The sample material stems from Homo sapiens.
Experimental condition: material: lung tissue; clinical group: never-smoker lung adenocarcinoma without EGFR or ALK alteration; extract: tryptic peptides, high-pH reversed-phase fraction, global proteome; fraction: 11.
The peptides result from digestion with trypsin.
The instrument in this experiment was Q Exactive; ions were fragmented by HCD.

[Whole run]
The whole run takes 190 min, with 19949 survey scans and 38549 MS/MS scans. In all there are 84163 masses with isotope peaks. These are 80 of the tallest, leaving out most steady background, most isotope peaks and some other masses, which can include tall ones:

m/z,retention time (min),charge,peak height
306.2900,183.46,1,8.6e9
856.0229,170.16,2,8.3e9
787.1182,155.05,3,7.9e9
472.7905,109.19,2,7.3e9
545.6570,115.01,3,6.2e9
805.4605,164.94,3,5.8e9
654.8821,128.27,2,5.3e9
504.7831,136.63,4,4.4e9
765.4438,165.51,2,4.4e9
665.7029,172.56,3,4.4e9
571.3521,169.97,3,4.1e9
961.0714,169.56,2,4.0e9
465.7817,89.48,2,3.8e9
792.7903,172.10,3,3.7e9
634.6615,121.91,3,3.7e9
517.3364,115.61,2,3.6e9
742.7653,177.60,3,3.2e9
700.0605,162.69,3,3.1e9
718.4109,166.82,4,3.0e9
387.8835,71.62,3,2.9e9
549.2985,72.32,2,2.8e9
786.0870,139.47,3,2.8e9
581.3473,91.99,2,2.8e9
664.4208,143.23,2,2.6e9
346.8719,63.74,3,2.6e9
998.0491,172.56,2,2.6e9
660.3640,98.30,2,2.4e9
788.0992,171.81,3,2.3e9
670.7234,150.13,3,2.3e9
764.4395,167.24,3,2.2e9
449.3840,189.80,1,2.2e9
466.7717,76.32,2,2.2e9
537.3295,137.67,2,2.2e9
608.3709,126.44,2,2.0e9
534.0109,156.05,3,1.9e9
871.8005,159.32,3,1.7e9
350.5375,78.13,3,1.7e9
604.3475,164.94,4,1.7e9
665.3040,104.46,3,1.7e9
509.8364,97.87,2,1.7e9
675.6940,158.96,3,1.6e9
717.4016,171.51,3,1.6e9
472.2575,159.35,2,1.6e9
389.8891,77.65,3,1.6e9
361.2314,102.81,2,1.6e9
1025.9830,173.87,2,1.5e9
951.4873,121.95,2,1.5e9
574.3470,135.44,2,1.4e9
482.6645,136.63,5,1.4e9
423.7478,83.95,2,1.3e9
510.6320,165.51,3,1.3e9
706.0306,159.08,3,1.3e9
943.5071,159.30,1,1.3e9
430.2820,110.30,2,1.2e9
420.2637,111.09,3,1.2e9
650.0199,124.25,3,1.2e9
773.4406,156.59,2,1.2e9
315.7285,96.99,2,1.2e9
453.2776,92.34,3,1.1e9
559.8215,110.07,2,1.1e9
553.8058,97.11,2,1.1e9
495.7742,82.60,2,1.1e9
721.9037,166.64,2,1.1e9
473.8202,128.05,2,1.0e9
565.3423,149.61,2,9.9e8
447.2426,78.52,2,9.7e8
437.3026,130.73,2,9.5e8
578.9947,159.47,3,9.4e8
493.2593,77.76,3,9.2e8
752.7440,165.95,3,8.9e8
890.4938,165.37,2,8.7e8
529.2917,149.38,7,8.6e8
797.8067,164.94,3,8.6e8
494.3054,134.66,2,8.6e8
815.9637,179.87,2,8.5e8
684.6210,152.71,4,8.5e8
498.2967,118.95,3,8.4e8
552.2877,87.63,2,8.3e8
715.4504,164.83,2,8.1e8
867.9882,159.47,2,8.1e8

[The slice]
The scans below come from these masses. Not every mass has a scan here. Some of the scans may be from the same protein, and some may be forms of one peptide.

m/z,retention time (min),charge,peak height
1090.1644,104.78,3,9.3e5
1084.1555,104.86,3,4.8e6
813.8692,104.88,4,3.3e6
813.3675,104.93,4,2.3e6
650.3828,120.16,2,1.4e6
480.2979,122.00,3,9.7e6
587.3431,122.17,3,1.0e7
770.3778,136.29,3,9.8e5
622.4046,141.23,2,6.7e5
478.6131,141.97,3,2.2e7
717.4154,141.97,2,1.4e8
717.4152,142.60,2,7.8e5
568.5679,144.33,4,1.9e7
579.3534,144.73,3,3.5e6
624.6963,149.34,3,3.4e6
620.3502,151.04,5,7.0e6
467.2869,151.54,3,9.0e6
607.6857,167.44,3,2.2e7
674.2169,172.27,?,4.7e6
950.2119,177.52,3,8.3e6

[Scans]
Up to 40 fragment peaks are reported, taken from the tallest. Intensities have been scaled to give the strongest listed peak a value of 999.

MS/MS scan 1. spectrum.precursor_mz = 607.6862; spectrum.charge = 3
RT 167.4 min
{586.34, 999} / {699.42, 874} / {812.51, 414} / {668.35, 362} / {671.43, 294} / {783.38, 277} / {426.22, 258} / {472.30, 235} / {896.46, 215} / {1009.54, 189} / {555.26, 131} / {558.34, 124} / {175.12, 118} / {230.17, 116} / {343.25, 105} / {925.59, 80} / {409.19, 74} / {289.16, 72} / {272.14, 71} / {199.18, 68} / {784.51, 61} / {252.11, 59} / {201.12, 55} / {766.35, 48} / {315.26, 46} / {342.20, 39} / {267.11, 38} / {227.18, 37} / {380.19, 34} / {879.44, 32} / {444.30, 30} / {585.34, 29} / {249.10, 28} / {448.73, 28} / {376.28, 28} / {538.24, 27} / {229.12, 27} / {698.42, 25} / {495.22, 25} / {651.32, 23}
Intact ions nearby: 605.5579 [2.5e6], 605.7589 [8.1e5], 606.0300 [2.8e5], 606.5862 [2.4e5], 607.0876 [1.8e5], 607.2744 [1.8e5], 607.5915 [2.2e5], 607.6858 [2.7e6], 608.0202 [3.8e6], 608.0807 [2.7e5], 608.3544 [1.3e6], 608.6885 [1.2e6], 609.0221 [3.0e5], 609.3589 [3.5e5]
Peptide matches: {"(+229.16)-LENLLLLDLQ(+0.98)HNR": "99%"}
Source protein: Prolargin (PRELP, P51888)
Identified fragments: 175.12 [y1], 289.16 [y2], 426.22 [y3], 555.26 [y4], 668.35 [y5], 783.38 [y6], 896.46 [y7], 448.73 [y7²⁺], 1009.54 [y8], 343.25 [b1], 472.30 [b2], 586.34 [b3], 699.42 [b4], 812.51 [b5], 925.59 [b6], 272.14 [y2-NH3], 409.19 [y3-NH3], 538.24 [y4-NH3], 651.32 [y5-NH3], 766.35 [y6-NH3], 879.44 [y7-NH3], 315.26 [a1], 444.30 [a2], 558.34 [a3], 671.43 [a4], 784.51 [a5], 199.18 [int. LL-CO], 201.12 [int. LD-CO], 227.18 [int. LL], 229.12 [int. LD], 252.11 [int. HN], 267.11 [int. Q(+0.98)H], 342.20 [int. LLD], 380.19 [int. LQ(+0.98)H], 495.22 [int. DLQ(+0.98)H], 230.17 [intact tag]

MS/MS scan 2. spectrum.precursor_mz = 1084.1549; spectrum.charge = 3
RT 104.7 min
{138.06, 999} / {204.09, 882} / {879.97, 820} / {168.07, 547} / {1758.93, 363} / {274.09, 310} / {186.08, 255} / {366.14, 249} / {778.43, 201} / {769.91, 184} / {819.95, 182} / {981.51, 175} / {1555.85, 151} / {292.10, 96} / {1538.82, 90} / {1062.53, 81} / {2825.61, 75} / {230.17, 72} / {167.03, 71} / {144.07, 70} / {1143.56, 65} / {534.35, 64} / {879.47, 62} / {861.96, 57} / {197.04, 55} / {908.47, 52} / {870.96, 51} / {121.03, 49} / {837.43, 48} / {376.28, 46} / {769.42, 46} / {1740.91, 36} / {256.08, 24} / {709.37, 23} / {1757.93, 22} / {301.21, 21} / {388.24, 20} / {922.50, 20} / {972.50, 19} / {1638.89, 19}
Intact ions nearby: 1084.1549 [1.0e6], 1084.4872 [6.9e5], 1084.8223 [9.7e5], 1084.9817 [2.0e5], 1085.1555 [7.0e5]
Peptide matches: {"(+229.16)-ASSSFQANGTK(+229.16) with an N-glycan of about 1695 Da, composition not settled": "90%"}
Source protein: Napsin-A (NAPSA, O96009)
Identified fragments: 376.28 [y1], 534.35 [y3], 301.21 [b1], 388.24 [b2], 709.37 [b5], 837.43 [b6], 908.47 [b7], 138.06 [ox HexNAc fragment], 144.07 [ox HexNAc fragment], 168.07 [ox HexNAc-2H2O], 186.08 [ox HexNAc-H2O], 204.09 [ox HexNAc], 274.09 [ox NeuAc-H2O], 292.10 [ox NeuAc], 366.14 [ox HexHexNAc], 778.43 [Y0²⁺], 879.97 [Y1²⁺], 981.51 [Y2²⁺], 1062.53 [Y3²⁺], 1143.56 [Y4²⁺], 1555.85 [Y0], 1758.93 [Y1], 230.17 [intact tag]

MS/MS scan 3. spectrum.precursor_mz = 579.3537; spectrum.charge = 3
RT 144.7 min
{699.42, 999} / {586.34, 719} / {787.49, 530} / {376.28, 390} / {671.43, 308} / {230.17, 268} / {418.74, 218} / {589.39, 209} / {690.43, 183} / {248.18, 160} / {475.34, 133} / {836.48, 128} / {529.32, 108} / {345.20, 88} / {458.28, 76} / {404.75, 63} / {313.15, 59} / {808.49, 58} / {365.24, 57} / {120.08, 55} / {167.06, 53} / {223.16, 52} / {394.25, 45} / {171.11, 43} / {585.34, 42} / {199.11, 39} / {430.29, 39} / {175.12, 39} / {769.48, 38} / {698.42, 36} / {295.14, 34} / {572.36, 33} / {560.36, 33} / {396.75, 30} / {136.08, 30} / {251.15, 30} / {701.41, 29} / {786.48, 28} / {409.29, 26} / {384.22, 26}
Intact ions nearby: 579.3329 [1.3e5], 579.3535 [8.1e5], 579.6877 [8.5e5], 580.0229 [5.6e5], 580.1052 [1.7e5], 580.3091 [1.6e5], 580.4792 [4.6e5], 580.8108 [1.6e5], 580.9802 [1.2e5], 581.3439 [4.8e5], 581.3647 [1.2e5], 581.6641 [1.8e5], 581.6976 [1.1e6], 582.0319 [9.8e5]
Peptide matches: {"(+229.16)-DIAGIHLPTNVK(+229.16)": "99%"}
Source protein: Protein arginine N-methyltransferase 9 (PRMT9, Q6P2P2)
Identified fragments: 376.28 [y1], 475.34 [y2], 589.39 [y3], 690.43 [y4], 787.49 [y5], 394.25 [y5²⁺], 345.20 [b1], 458.28 [b2], 529.32 [b3], 586.34 [b4], 699.42 [b5], 836.48 [b6], 418.74 [b6²⁺], 572.36 [y3-NH3], 769.48 [y5-H2O], 430.29 [a2], 671.43 [a5], 808.49 [a6], 171.11 [int. GI], 199.11 [int. PT], 223.16 [int. IH-CO], 251.15 [int. IH], 295.14 [int. PTN-H2O], 313.15 [int. PTN], 230.17 [intact tag]

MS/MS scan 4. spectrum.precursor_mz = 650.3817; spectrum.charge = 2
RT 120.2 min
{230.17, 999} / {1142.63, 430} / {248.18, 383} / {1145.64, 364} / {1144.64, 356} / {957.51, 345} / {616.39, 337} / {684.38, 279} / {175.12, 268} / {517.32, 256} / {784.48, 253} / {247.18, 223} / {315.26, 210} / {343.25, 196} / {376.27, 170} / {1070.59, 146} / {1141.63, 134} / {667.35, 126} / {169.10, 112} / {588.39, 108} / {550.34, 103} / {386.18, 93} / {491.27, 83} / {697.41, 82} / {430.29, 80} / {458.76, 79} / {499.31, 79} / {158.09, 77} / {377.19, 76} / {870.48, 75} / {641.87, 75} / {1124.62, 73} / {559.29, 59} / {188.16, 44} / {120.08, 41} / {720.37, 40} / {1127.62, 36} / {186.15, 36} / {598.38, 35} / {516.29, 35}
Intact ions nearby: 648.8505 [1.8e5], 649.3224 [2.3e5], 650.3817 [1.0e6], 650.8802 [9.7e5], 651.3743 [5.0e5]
Peptide matches: {"(+229.16)-ISSVPAINNR": "99%"}
Source protein: Prolargin (PRELP, P51888)
Identified fragments: 175.12 [y1], 516.29 [y4], 684.38 [y6], 870.48 [y8], 957.51 [y9], 343.25 [b1], 430.29 [b2], 517.32 [b3], 616.39 [b4], 784.48 [b6], 158.09 [y1-NH3], 386.18 [y3-NH3], 667.35 [y6-NH3], 499.31 [b3-H2O], 598.38 [b4-H2O], 315.26 [a1], 588.39 [a4], 641.87 [precursor-NH3²⁺], 169.10 [int. PA], 230.17 [intact tag]

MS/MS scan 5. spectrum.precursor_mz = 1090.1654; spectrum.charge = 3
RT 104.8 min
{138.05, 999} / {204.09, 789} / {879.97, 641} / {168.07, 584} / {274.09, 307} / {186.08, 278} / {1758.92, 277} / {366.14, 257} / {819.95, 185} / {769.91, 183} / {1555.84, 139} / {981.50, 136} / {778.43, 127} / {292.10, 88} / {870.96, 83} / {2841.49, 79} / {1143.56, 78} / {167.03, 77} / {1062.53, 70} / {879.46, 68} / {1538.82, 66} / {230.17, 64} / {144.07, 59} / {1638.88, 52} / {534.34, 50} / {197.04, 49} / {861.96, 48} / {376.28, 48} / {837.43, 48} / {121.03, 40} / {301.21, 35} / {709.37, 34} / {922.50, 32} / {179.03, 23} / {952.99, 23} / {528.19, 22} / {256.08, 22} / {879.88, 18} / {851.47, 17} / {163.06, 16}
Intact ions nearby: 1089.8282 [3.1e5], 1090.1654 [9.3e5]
Peptide matches: {"(+229.16)-ASSSFQANGTK(+229.16) with an N-glycan of about 1712 Da, composition not settled, taking the precursor as the M+1 isotope peak": "90%"}
Source protein: Napsin-A (NAPSA, O96009)
Identified fragments: 376.28 [y1], 534.34 [y3], 301.21 [b1], 709.37 [b5], 837.43 [b6], 138.05 [ox HexNAc fragment], 144.07 [ox HexNAc fragment], 168.07 [ox HexNAc-2H2O], 186.08 [ox HexNAc-H2O], 204.09 [ox HexNAc], 366.14 [ox HexHexNAc], 528.19 [ox Hex2HexNAc], 778.43 [Y0²⁺], 879.97 [Y1²⁺], 952.99 [Y1+Fuc²⁺], 981.50 [Y2²⁺], 1062.53 [Y3²⁺], 1143.56 [Y4²⁺], 1555.84 [Y0], 1758.92 [Y1], 230.17 [intact tag]

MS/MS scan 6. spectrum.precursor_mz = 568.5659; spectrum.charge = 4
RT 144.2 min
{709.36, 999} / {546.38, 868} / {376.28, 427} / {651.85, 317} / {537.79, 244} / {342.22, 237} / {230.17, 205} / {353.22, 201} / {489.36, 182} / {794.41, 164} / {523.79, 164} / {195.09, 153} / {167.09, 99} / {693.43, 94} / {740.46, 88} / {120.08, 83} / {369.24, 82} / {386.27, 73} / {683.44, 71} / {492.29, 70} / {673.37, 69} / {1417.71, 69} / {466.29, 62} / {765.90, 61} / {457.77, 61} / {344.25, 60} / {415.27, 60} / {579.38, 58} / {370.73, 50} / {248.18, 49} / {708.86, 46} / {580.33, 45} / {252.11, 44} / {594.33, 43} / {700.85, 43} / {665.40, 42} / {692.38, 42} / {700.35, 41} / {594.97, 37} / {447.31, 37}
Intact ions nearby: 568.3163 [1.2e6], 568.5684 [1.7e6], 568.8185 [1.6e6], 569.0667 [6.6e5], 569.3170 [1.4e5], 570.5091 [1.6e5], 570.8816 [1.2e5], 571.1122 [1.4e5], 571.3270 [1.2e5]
Peptide matches: {"(+229.16)-RPLNFGC(+57.02)LDDIGHGIK(+229.16) as its M+1 isotope": "99%"}
Source protein: ABI gene family member 3 (ABI3, Q9P2A4)
Identified fragments: 376.28 [y1], 489.36 [y2], 546.38 [y3], 683.44 [y4], 342.22 [y4²⁺], 740.46 [y5], 370.73 [y5²⁺], 386.27 [b1], 457.77 [b6²⁺], 537.79 [b7²⁺], 594.33 [b8²⁺], 651.85 [b9²⁺], 1417.71 [b10], 709.36 [b10²⁺], 765.90 [b11²⁺], 794.41 [b12²⁺], 579.38 [b3-NH3], 693.43 [b4-NH3], 700.35 [b10-H2O²⁺], 700.85 [b10-NH3²⁺], 167.09 [int. GH-CO], 195.09 [int. GH], 252.11 [int. GHG], 120.08 [immonium F], 230.17 [intact tag]

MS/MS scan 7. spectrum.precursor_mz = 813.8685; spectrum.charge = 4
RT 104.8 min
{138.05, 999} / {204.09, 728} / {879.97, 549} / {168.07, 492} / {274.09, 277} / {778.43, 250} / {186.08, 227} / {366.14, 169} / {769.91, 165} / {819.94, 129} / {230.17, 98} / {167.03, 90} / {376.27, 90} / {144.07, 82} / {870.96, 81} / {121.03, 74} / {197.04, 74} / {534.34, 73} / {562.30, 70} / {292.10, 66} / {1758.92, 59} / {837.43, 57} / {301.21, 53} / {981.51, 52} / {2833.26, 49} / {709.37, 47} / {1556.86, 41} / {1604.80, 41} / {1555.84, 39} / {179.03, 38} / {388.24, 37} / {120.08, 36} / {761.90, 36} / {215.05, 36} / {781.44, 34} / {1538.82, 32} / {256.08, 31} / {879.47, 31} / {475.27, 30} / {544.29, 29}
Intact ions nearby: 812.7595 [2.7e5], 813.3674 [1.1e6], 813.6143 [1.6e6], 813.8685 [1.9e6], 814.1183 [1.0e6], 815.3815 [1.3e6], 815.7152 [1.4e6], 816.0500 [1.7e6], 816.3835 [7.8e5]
Peptide matches: {"(+229.16)-ASSSFQANGTK(+229.16) with an N-glycan of about 1696 Da, composition not settled, taking the precursor as the M+1 isotope peak": "90%"}
Source protein: Napsin-A (NAPSA, O96009)
Identified fragments: 376.27 [y1], 534.34 [y3], 301.21 [b1], 388.24 [b2], 475.27 [b3], 562.30 [b4], 709.37 [b5], 837.43 [b6], 544.29 [b4-H2O], 138.05 [ox HexNAc fragment], 144.07 [ox HexNAc fragment], 168.07 [ox HexNAc-2H2O], 186.08 [ox HexNAc-H2O], 204.09 [ox HexNAc], 366.14 [ox HexHexNAc], 778.43 [Y0²⁺], 879.97 [Y1²⁺], 981.51 [Y2²⁺], 1555.84 [Y0], 1758.92 [Y1], 120.08 [immonium F], 230.17 [intact tag], 1556.86 [Y0 isotope]

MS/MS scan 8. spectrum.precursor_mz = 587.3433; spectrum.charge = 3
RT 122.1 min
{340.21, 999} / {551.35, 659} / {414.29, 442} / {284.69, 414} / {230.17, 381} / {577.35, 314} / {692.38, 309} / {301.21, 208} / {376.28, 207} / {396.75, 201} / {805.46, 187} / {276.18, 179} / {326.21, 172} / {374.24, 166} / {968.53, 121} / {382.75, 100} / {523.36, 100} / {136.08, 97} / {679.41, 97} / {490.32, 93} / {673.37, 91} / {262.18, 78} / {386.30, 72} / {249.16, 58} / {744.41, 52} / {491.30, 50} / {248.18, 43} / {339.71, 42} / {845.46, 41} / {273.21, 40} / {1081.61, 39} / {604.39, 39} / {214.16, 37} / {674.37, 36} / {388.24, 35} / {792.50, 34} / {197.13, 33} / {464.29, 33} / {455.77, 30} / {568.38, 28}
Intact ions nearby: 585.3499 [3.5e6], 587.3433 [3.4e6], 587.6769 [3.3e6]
Peptide matches: {"(+229.16)-AIHQLYLDSNK(+229.16)": "99%"}
Source protein: Prolargin (PRELP, P51888)
Identified fragments: 376.28 [y1], 490.32 [y2], 577.35 [y3], 692.38 [y4], 805.46 [y5], 968.53 [y6], 1081.61 [y7], 301.21 [b1], 414.29 [b2], 551.35 [b3], 276.18 [b3²⁺], 679.41 [b4], 340.21 [b4²⁺], 792.50 [b5], 396.75 [b5²⁺], 674.37 [y4-H2O], 388.24 [b5-NH3²⁺], 273.21 [a1], 386.30 [a2], 523.36 [a3], 136.08 [immonium Y], 230.17 [intact tag]

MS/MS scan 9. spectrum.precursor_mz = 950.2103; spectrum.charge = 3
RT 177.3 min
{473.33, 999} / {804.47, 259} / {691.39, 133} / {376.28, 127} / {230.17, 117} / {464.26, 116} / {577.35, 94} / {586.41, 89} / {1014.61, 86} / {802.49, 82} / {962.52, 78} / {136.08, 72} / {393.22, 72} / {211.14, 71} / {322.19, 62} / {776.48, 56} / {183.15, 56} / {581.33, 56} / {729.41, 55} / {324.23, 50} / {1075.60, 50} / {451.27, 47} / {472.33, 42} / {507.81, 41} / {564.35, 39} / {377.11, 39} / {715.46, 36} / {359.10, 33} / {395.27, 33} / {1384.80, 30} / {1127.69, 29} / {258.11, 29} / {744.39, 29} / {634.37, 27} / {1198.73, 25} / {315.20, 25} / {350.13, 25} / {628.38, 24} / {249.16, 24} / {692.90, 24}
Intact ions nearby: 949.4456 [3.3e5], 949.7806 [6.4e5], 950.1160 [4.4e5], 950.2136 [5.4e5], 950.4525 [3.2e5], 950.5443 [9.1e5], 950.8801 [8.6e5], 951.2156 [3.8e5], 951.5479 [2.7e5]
Peptide matches: {"ALHAAIGGIPLLAGEYIILC(+57.02)SEIPK(+229.16)": "99%"}
Source protein: Napsin-A (NAPSA, O96009)
Identified fragments: 376.28 [y1], 473.33 [y2], 586.41 [y3], 715.46 [y4], 802.49 [y5], 962.52 [y6], 1075.60 [y7], 322.19 [b3], 393.22 [b4], 464.26 [b5], 577.35 [b6], 634.37 [b7], 691.39 [b8], 804.47 [b9], 451.27 [b10²⁺], 1014.61 [b11], 507.81 [b11²⁺], 1127.69 [b12], 564.35 [b12²⁺], 1198.73 [b13], 628.38 [b14²⁺], 1384.80 [b15], 692.90 [b15²⁺], 776.48 [a9], 183.15 [int. IP-CO], 211.14 [int. IP], 258.11 [int. AGE], 324.23 [int. IPL], 350.13 [int. GEY], 359.10 [int. C(+57.02)SE-H2O], 377.11 [int. C(+57.02)SE], 395.27 [int. PLLA], 581.33 [int. PLLAGE], 136.08 [immonium Y], 230.17 [intact tag]

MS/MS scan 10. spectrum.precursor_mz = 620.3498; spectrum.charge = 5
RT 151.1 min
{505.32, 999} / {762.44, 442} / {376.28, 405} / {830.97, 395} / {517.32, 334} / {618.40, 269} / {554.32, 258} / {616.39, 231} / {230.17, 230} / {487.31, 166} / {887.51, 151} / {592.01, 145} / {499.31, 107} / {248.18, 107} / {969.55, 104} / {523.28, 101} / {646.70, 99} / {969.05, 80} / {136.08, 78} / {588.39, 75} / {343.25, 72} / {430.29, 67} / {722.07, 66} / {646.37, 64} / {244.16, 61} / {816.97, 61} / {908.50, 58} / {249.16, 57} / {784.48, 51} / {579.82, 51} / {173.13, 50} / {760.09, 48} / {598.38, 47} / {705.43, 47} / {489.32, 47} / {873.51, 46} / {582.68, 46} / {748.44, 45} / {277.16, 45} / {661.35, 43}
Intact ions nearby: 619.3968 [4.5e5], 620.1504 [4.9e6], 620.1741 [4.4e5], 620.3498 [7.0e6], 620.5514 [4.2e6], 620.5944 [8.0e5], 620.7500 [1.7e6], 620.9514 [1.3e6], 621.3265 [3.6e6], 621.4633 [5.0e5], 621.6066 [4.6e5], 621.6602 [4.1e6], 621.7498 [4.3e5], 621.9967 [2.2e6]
Peptide matches: {"(+229.16)-ISSVPAINNRLEHLYLNNNSIEK(+229.16) as its M+1 isotope": "98%"}
Source protein: Prolargin (PRELP, P51888)
Identified fragments: 376.28 [y1], 505.32 [y2], 618.40 [y3], 705.43 [y4], 908.50 [y13²⁺], 343.25 [b1], 430.29 [b2], 517.32 [b3], 616.39 [b4], 784.48 [b6], 762.44 [b12²⁺], 830.97 [b13²⁺], 554.32 [b13³⁺], 887.51 [b14²⁺], 592.01 [b14³⁺], 969.05 [b15²⁺], 646.37 [b15³⁺], 722.07 [b17³⁺], 760.09 [b18³⁺], 487.31 [y2-H2O], 244.16 [y2-H2O²⁺], 499.31 [b3-H2O], 598.38 [b4-H2O], 489.32 [a3], 588.39 [a4], 249.16 [int. LY-CO], 277.16 [int. LY], 136.08 [immonium Y], 230.17 [intact tag], 646.70 [b15³⁺ isotope], 969.55 [b15²⁺ isotope]

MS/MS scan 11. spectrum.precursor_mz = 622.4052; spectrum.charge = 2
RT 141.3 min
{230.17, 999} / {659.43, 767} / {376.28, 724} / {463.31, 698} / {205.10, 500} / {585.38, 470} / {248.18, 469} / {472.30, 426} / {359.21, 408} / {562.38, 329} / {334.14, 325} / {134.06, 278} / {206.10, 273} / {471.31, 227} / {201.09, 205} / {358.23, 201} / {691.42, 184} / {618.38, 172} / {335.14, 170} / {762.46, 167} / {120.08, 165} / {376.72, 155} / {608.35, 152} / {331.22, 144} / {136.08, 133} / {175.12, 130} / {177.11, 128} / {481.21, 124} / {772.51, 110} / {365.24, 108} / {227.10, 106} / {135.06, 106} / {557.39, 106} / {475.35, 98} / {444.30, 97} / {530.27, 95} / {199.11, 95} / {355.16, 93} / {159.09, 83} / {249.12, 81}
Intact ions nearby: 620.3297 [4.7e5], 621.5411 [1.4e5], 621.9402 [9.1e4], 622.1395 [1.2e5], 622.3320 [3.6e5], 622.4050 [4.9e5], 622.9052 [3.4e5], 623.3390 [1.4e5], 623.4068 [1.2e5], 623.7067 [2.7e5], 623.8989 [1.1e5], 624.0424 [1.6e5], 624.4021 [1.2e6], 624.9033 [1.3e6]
Peptide matches: {"(+229.16)-ELLPSVK(+229.16)": "50%", "(+229.16)-ELIPSVK(+229.16)": "50%"}
Source protein: Single-pass membrane and coiled-coil domain-containing protein 1 (SMCO1, Q147U7) (or a close relative)
Identified fragments, assuming the first: 376.28 [y1], 475.35 [y2], 562.38 [y3], 659.43 [y4], 772.51 [y5], 359.21 [b1], 472.30 [b2], 585.38 [b3], 331.22 [a1], 444.30 [a2], 557.39 [a3], 230.17 [intact tag]

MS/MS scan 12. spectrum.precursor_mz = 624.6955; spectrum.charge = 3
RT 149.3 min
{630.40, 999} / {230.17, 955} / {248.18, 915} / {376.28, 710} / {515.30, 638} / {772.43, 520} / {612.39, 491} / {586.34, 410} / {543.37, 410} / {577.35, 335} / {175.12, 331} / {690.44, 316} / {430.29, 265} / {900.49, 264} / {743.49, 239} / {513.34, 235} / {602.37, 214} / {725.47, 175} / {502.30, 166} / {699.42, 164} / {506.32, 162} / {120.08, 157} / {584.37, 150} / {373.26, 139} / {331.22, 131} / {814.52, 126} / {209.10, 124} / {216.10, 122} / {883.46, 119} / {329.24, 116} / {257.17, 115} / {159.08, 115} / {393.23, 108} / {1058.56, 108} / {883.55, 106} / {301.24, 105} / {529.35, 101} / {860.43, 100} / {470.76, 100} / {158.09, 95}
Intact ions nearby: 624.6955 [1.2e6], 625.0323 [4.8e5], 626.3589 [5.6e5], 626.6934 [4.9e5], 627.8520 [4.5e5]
Peptide matches: {"(+229.16)-TVLSIASAQGNVEVVR": "99%"}
Source protein: Ankyrin repeat domain-containing protein 50 (ANKRD50, Q9ULJ7)
Identified fragments: 175.12 [y1], 373.26 [y3], 502.30 [y4], 772.43 [y7], 900.49 [y8], 1058.56 [y10], 331.22 [b1], 430.29 [b2], 543.37 [b3], 630.40 [b4], 743.49 [b5], 814.52 [b6], 158.09 [y1-NH3], 883.46 [y8-NH3], 612.39 [b4-H2O], 725.47 [b5-H2O], 883.55 [b7-H2O], 159.08 [int. AS], 230.17 [intact tag]

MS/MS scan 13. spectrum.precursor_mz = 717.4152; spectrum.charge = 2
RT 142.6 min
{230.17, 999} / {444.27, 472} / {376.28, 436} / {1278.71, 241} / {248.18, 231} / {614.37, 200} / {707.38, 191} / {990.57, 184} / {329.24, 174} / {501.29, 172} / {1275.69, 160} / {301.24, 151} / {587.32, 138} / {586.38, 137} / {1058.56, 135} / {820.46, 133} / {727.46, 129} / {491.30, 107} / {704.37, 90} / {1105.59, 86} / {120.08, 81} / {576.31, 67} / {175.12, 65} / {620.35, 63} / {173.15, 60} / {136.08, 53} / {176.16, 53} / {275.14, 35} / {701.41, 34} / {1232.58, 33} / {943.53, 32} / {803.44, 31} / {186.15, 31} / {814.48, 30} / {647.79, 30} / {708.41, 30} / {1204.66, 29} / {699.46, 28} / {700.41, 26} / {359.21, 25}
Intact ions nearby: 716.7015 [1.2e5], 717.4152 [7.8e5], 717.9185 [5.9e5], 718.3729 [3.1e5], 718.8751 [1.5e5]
Peptide matches: {"(+229.16)-VDGILSEDK(+229.16)": "99%"}
Source protein: Napsin-A (NAPSA, O96009)
Identified fragments: 376.28 [y1], 491.30 [y2], 620.35 [y3], 707.38 [y4], 820.46 [y5], 990.57 [y7], 1105.59 [y8], 329.24 [b1], 444.27 [b2], 501.29 [b3], 614.37 [b4], 727.46 [b5], 814.48 [b6], 943.53 [b7], 1058.56 [b8], 803.44 [y5-NH3], 301.24 [a1], 586.38 [a4], 699.46 [a5], 708.41 [precursor-H2O²⁺], 230.17 [intact tag]

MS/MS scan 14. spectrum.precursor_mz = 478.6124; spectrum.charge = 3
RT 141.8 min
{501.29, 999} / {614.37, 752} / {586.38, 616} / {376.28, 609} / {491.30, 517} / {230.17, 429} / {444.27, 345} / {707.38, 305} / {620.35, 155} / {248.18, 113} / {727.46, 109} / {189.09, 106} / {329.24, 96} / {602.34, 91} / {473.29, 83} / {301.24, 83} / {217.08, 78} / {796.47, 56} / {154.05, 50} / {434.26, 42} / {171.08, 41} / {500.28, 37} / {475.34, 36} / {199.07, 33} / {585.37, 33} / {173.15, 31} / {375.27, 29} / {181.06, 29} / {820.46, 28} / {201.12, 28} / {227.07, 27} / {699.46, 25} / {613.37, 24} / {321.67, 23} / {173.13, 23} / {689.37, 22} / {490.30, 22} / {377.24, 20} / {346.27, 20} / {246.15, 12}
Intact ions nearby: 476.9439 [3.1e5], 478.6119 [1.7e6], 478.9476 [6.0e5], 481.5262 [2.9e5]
Same neutral mass as scan 13, in a different charge state. Recurring here: that scan's b3, b4, b5, y1, y2, y3, y4 and y5.
Peptide matches: {"(+229.16)-VDGILSEDK(+229.16)": "99%"}
Source protein: Napsin-A (NAPSA, O96009)
Identified fragments: 376.28 [y1], 491.30 [y2], 246.15 [y2²⁺], 620.35 [y3], 707.38 [y4], 820.46 [y5], 329.24 [b1], 444.27 [b2], 501.29 [b3], 614.37 [b4], 727.46 [b5], 602.34 [y3-H2O], 689.37 [y4-H2O], 796.47 [b6-H2O], 301.24 [a1], 473.29 [a3], 586.38 [a4], 699.46 [a5], 173.13 [int. LS-CO], 189.09 [int. SE-CO], 199.07 [int. SE-H2O], 201.12 [int. LS], 217.08 [int. SE], 230.17 [intact tag]

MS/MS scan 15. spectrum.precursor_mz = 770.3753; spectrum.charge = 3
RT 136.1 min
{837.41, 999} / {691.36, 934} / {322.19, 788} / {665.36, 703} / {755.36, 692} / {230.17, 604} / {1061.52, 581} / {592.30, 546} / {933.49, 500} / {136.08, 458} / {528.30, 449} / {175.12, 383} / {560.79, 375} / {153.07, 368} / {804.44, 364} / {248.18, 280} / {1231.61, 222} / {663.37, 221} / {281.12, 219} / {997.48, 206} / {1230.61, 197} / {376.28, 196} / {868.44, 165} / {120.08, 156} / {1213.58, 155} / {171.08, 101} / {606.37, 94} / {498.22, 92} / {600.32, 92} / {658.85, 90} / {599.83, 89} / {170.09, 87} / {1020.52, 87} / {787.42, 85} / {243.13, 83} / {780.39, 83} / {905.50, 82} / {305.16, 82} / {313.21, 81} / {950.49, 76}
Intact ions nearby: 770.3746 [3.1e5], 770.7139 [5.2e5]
Peptide matches: {"(+229.16)-M(+15.99)SQYLESM(+15.99)QIGDTIEFR": "90%"}
Source protein: NADH-cytochrome b5 reductase 3 (CYB5R3, P00387)
Identified fragments: 175.12 [y1], 322.19 [y2], 665.36 [y5], 780.39 [y6], 837.41 [y7], 950.49 [y8], 592.30 [b3], 755.36 [b4], 868.44 [b5], 997.48 [b6], 305.16 [y2-NH3], 1061.52 [y9-NH3], 528.30 [b3-CH4SO], 691.36 [b4-CH4SO], 804.44 [b5-CH4SO], 933.49 [b6-CH4SO], 1020.52 [b7-CH4SO], 243.13 [int. LE], 120.08 [immonium F], 136.08 [immonium Y], 230.17 [intact tag]

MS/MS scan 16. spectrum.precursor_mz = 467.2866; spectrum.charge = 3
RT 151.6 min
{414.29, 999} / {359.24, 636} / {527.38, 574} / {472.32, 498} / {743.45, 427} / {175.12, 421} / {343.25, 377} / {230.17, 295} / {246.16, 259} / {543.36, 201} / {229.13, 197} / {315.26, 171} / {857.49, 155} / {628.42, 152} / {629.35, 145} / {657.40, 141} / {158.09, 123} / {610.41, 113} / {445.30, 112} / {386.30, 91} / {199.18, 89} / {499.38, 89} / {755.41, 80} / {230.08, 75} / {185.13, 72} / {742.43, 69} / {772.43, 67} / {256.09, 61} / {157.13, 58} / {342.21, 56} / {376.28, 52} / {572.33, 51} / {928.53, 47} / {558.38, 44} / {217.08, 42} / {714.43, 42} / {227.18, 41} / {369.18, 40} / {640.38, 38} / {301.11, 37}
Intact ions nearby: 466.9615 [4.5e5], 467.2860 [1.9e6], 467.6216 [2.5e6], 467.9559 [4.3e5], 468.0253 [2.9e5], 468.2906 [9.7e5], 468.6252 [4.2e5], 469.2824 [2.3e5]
Peptide matches: {"(+229.16)-IALTDNALIAR": "99%"}
Source protein: Large ribosomal subunit protein uL30 (RPL7, P18124)
Identified fragments: 175.12 [y1], 246.16 [y2], 359.24 [y3], 472.32 [y4], 543.36 [y5], 657.40 [y6], 772.43 [y7], 343.25 [b1], 414.29 [b2], 527.38 [b3], 628.42 [b4], 743.45 [b5], 857.49 [b6], 928.53 [b7], 158.09 [y1-NH3], 229.13 [y2-NH3], 342.21 [y3-NH3], 640.38 [y6-NH3], 755.41 [y7-NH3], 610.41 [b4-H2O], 315.26 [a1], 386.30 [a2], 499.38 [a3], 157.13 [int. AL-CO], 185.13 [int. AL], 199.18 [int. LI-CO], 217.08 [int. TD], 227.18 [int. LI], 230.08 [int. DN], 301.11 [int. DNA], 230.17 [intact tag]

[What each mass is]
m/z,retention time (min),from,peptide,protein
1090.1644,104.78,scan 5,"(+229.16)-ASSSFQANGTK(+229.16), glycosylated (about 1712 Da of glycan, composition uncertain), taking the precursor as the M+1 isotope peak",NAPSA
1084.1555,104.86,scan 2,"(+229.16)-ASSSFQANGTK(+229.16), glycosylated (about 1695 Da of glycan, composition uncertain)",NAPSA
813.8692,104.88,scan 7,"(+229.16)-ASSSFQANGTK(+229.16) carrying about 1696 Da of N-glycan of unsettled composition, taking the precursor as the M+1 isotope peak",NAPSA
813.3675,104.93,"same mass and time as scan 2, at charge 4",(+229.16)-ASSSFQANGTK(+229.16) carrying about 1695 Da of N-glycan of unsettled composition,NAPSA
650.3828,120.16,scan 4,(+229.16)-ISSVPAINNR,PRELP
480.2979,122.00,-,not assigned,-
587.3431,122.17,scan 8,(+229.16)-AIHQLYLDSNK(+229.16),PRELP
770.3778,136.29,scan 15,(+229.16)-M(+15.99)SQYLESM(+15.99)QIGDTIEFR,CYB5R3
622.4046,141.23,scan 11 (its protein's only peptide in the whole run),(+229.16)-ELLPSVK(+229.16) (I or L uncertain),SMCO1 (or a close relative) (rests on one peptide)
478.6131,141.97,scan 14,(+229.16)-VDGILSEDK(+229.16),NAPSA
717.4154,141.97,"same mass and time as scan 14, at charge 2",(+229.16)-VDGILSEDK(+229.16),NAPSA
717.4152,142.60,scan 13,(+229.16)-VDGILSEDK(+229.16),NAPSA
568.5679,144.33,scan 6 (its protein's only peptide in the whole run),(+229.16)-RPLNFGC(+57.02)LDDIGHGIK(+229.16) as its M+1 isotope,ABI3 (rests on one peptide)
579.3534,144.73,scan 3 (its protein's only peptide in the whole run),(+229.16)-DIAGIHLPTNVK(+229.16),PRMT9 (rests on one peptide)
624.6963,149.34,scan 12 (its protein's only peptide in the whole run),(+229.16)-TVLSIASAQGNVEVVR,ANKRD50 (rests on one peptide)
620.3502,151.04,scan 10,(+229.16)-ISSVPAINNRLEHLYLNNNSIEK(+229.16) as its M+1 isotope,PRELP
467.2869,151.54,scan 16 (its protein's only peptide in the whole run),(+229.16)-IALTDNALIAR,RPL7 (rests on one peptide)
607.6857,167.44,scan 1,(+229.16)-LENLLLLDLQ(+0.98)HNR,PRELP
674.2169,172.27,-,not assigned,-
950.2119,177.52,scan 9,ALHAAIGGIPLLAGEYIILC(+57.02)SEIPK(+229.16),NAPSA

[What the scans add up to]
- Scans 1, 4, 8 and 10: 4 peptides of Prolargin (PRELP, P51888). These scans cover residues 194-206, 243-253 and 303-325 of its 382 residues.
- Scans 2, 5, 7, 9, 13 and 14: 3 peptides of Napsin-A (NAPSA, O96009). These scans cover residues 126-136, 146-154 and 298-322 of its 420 residues.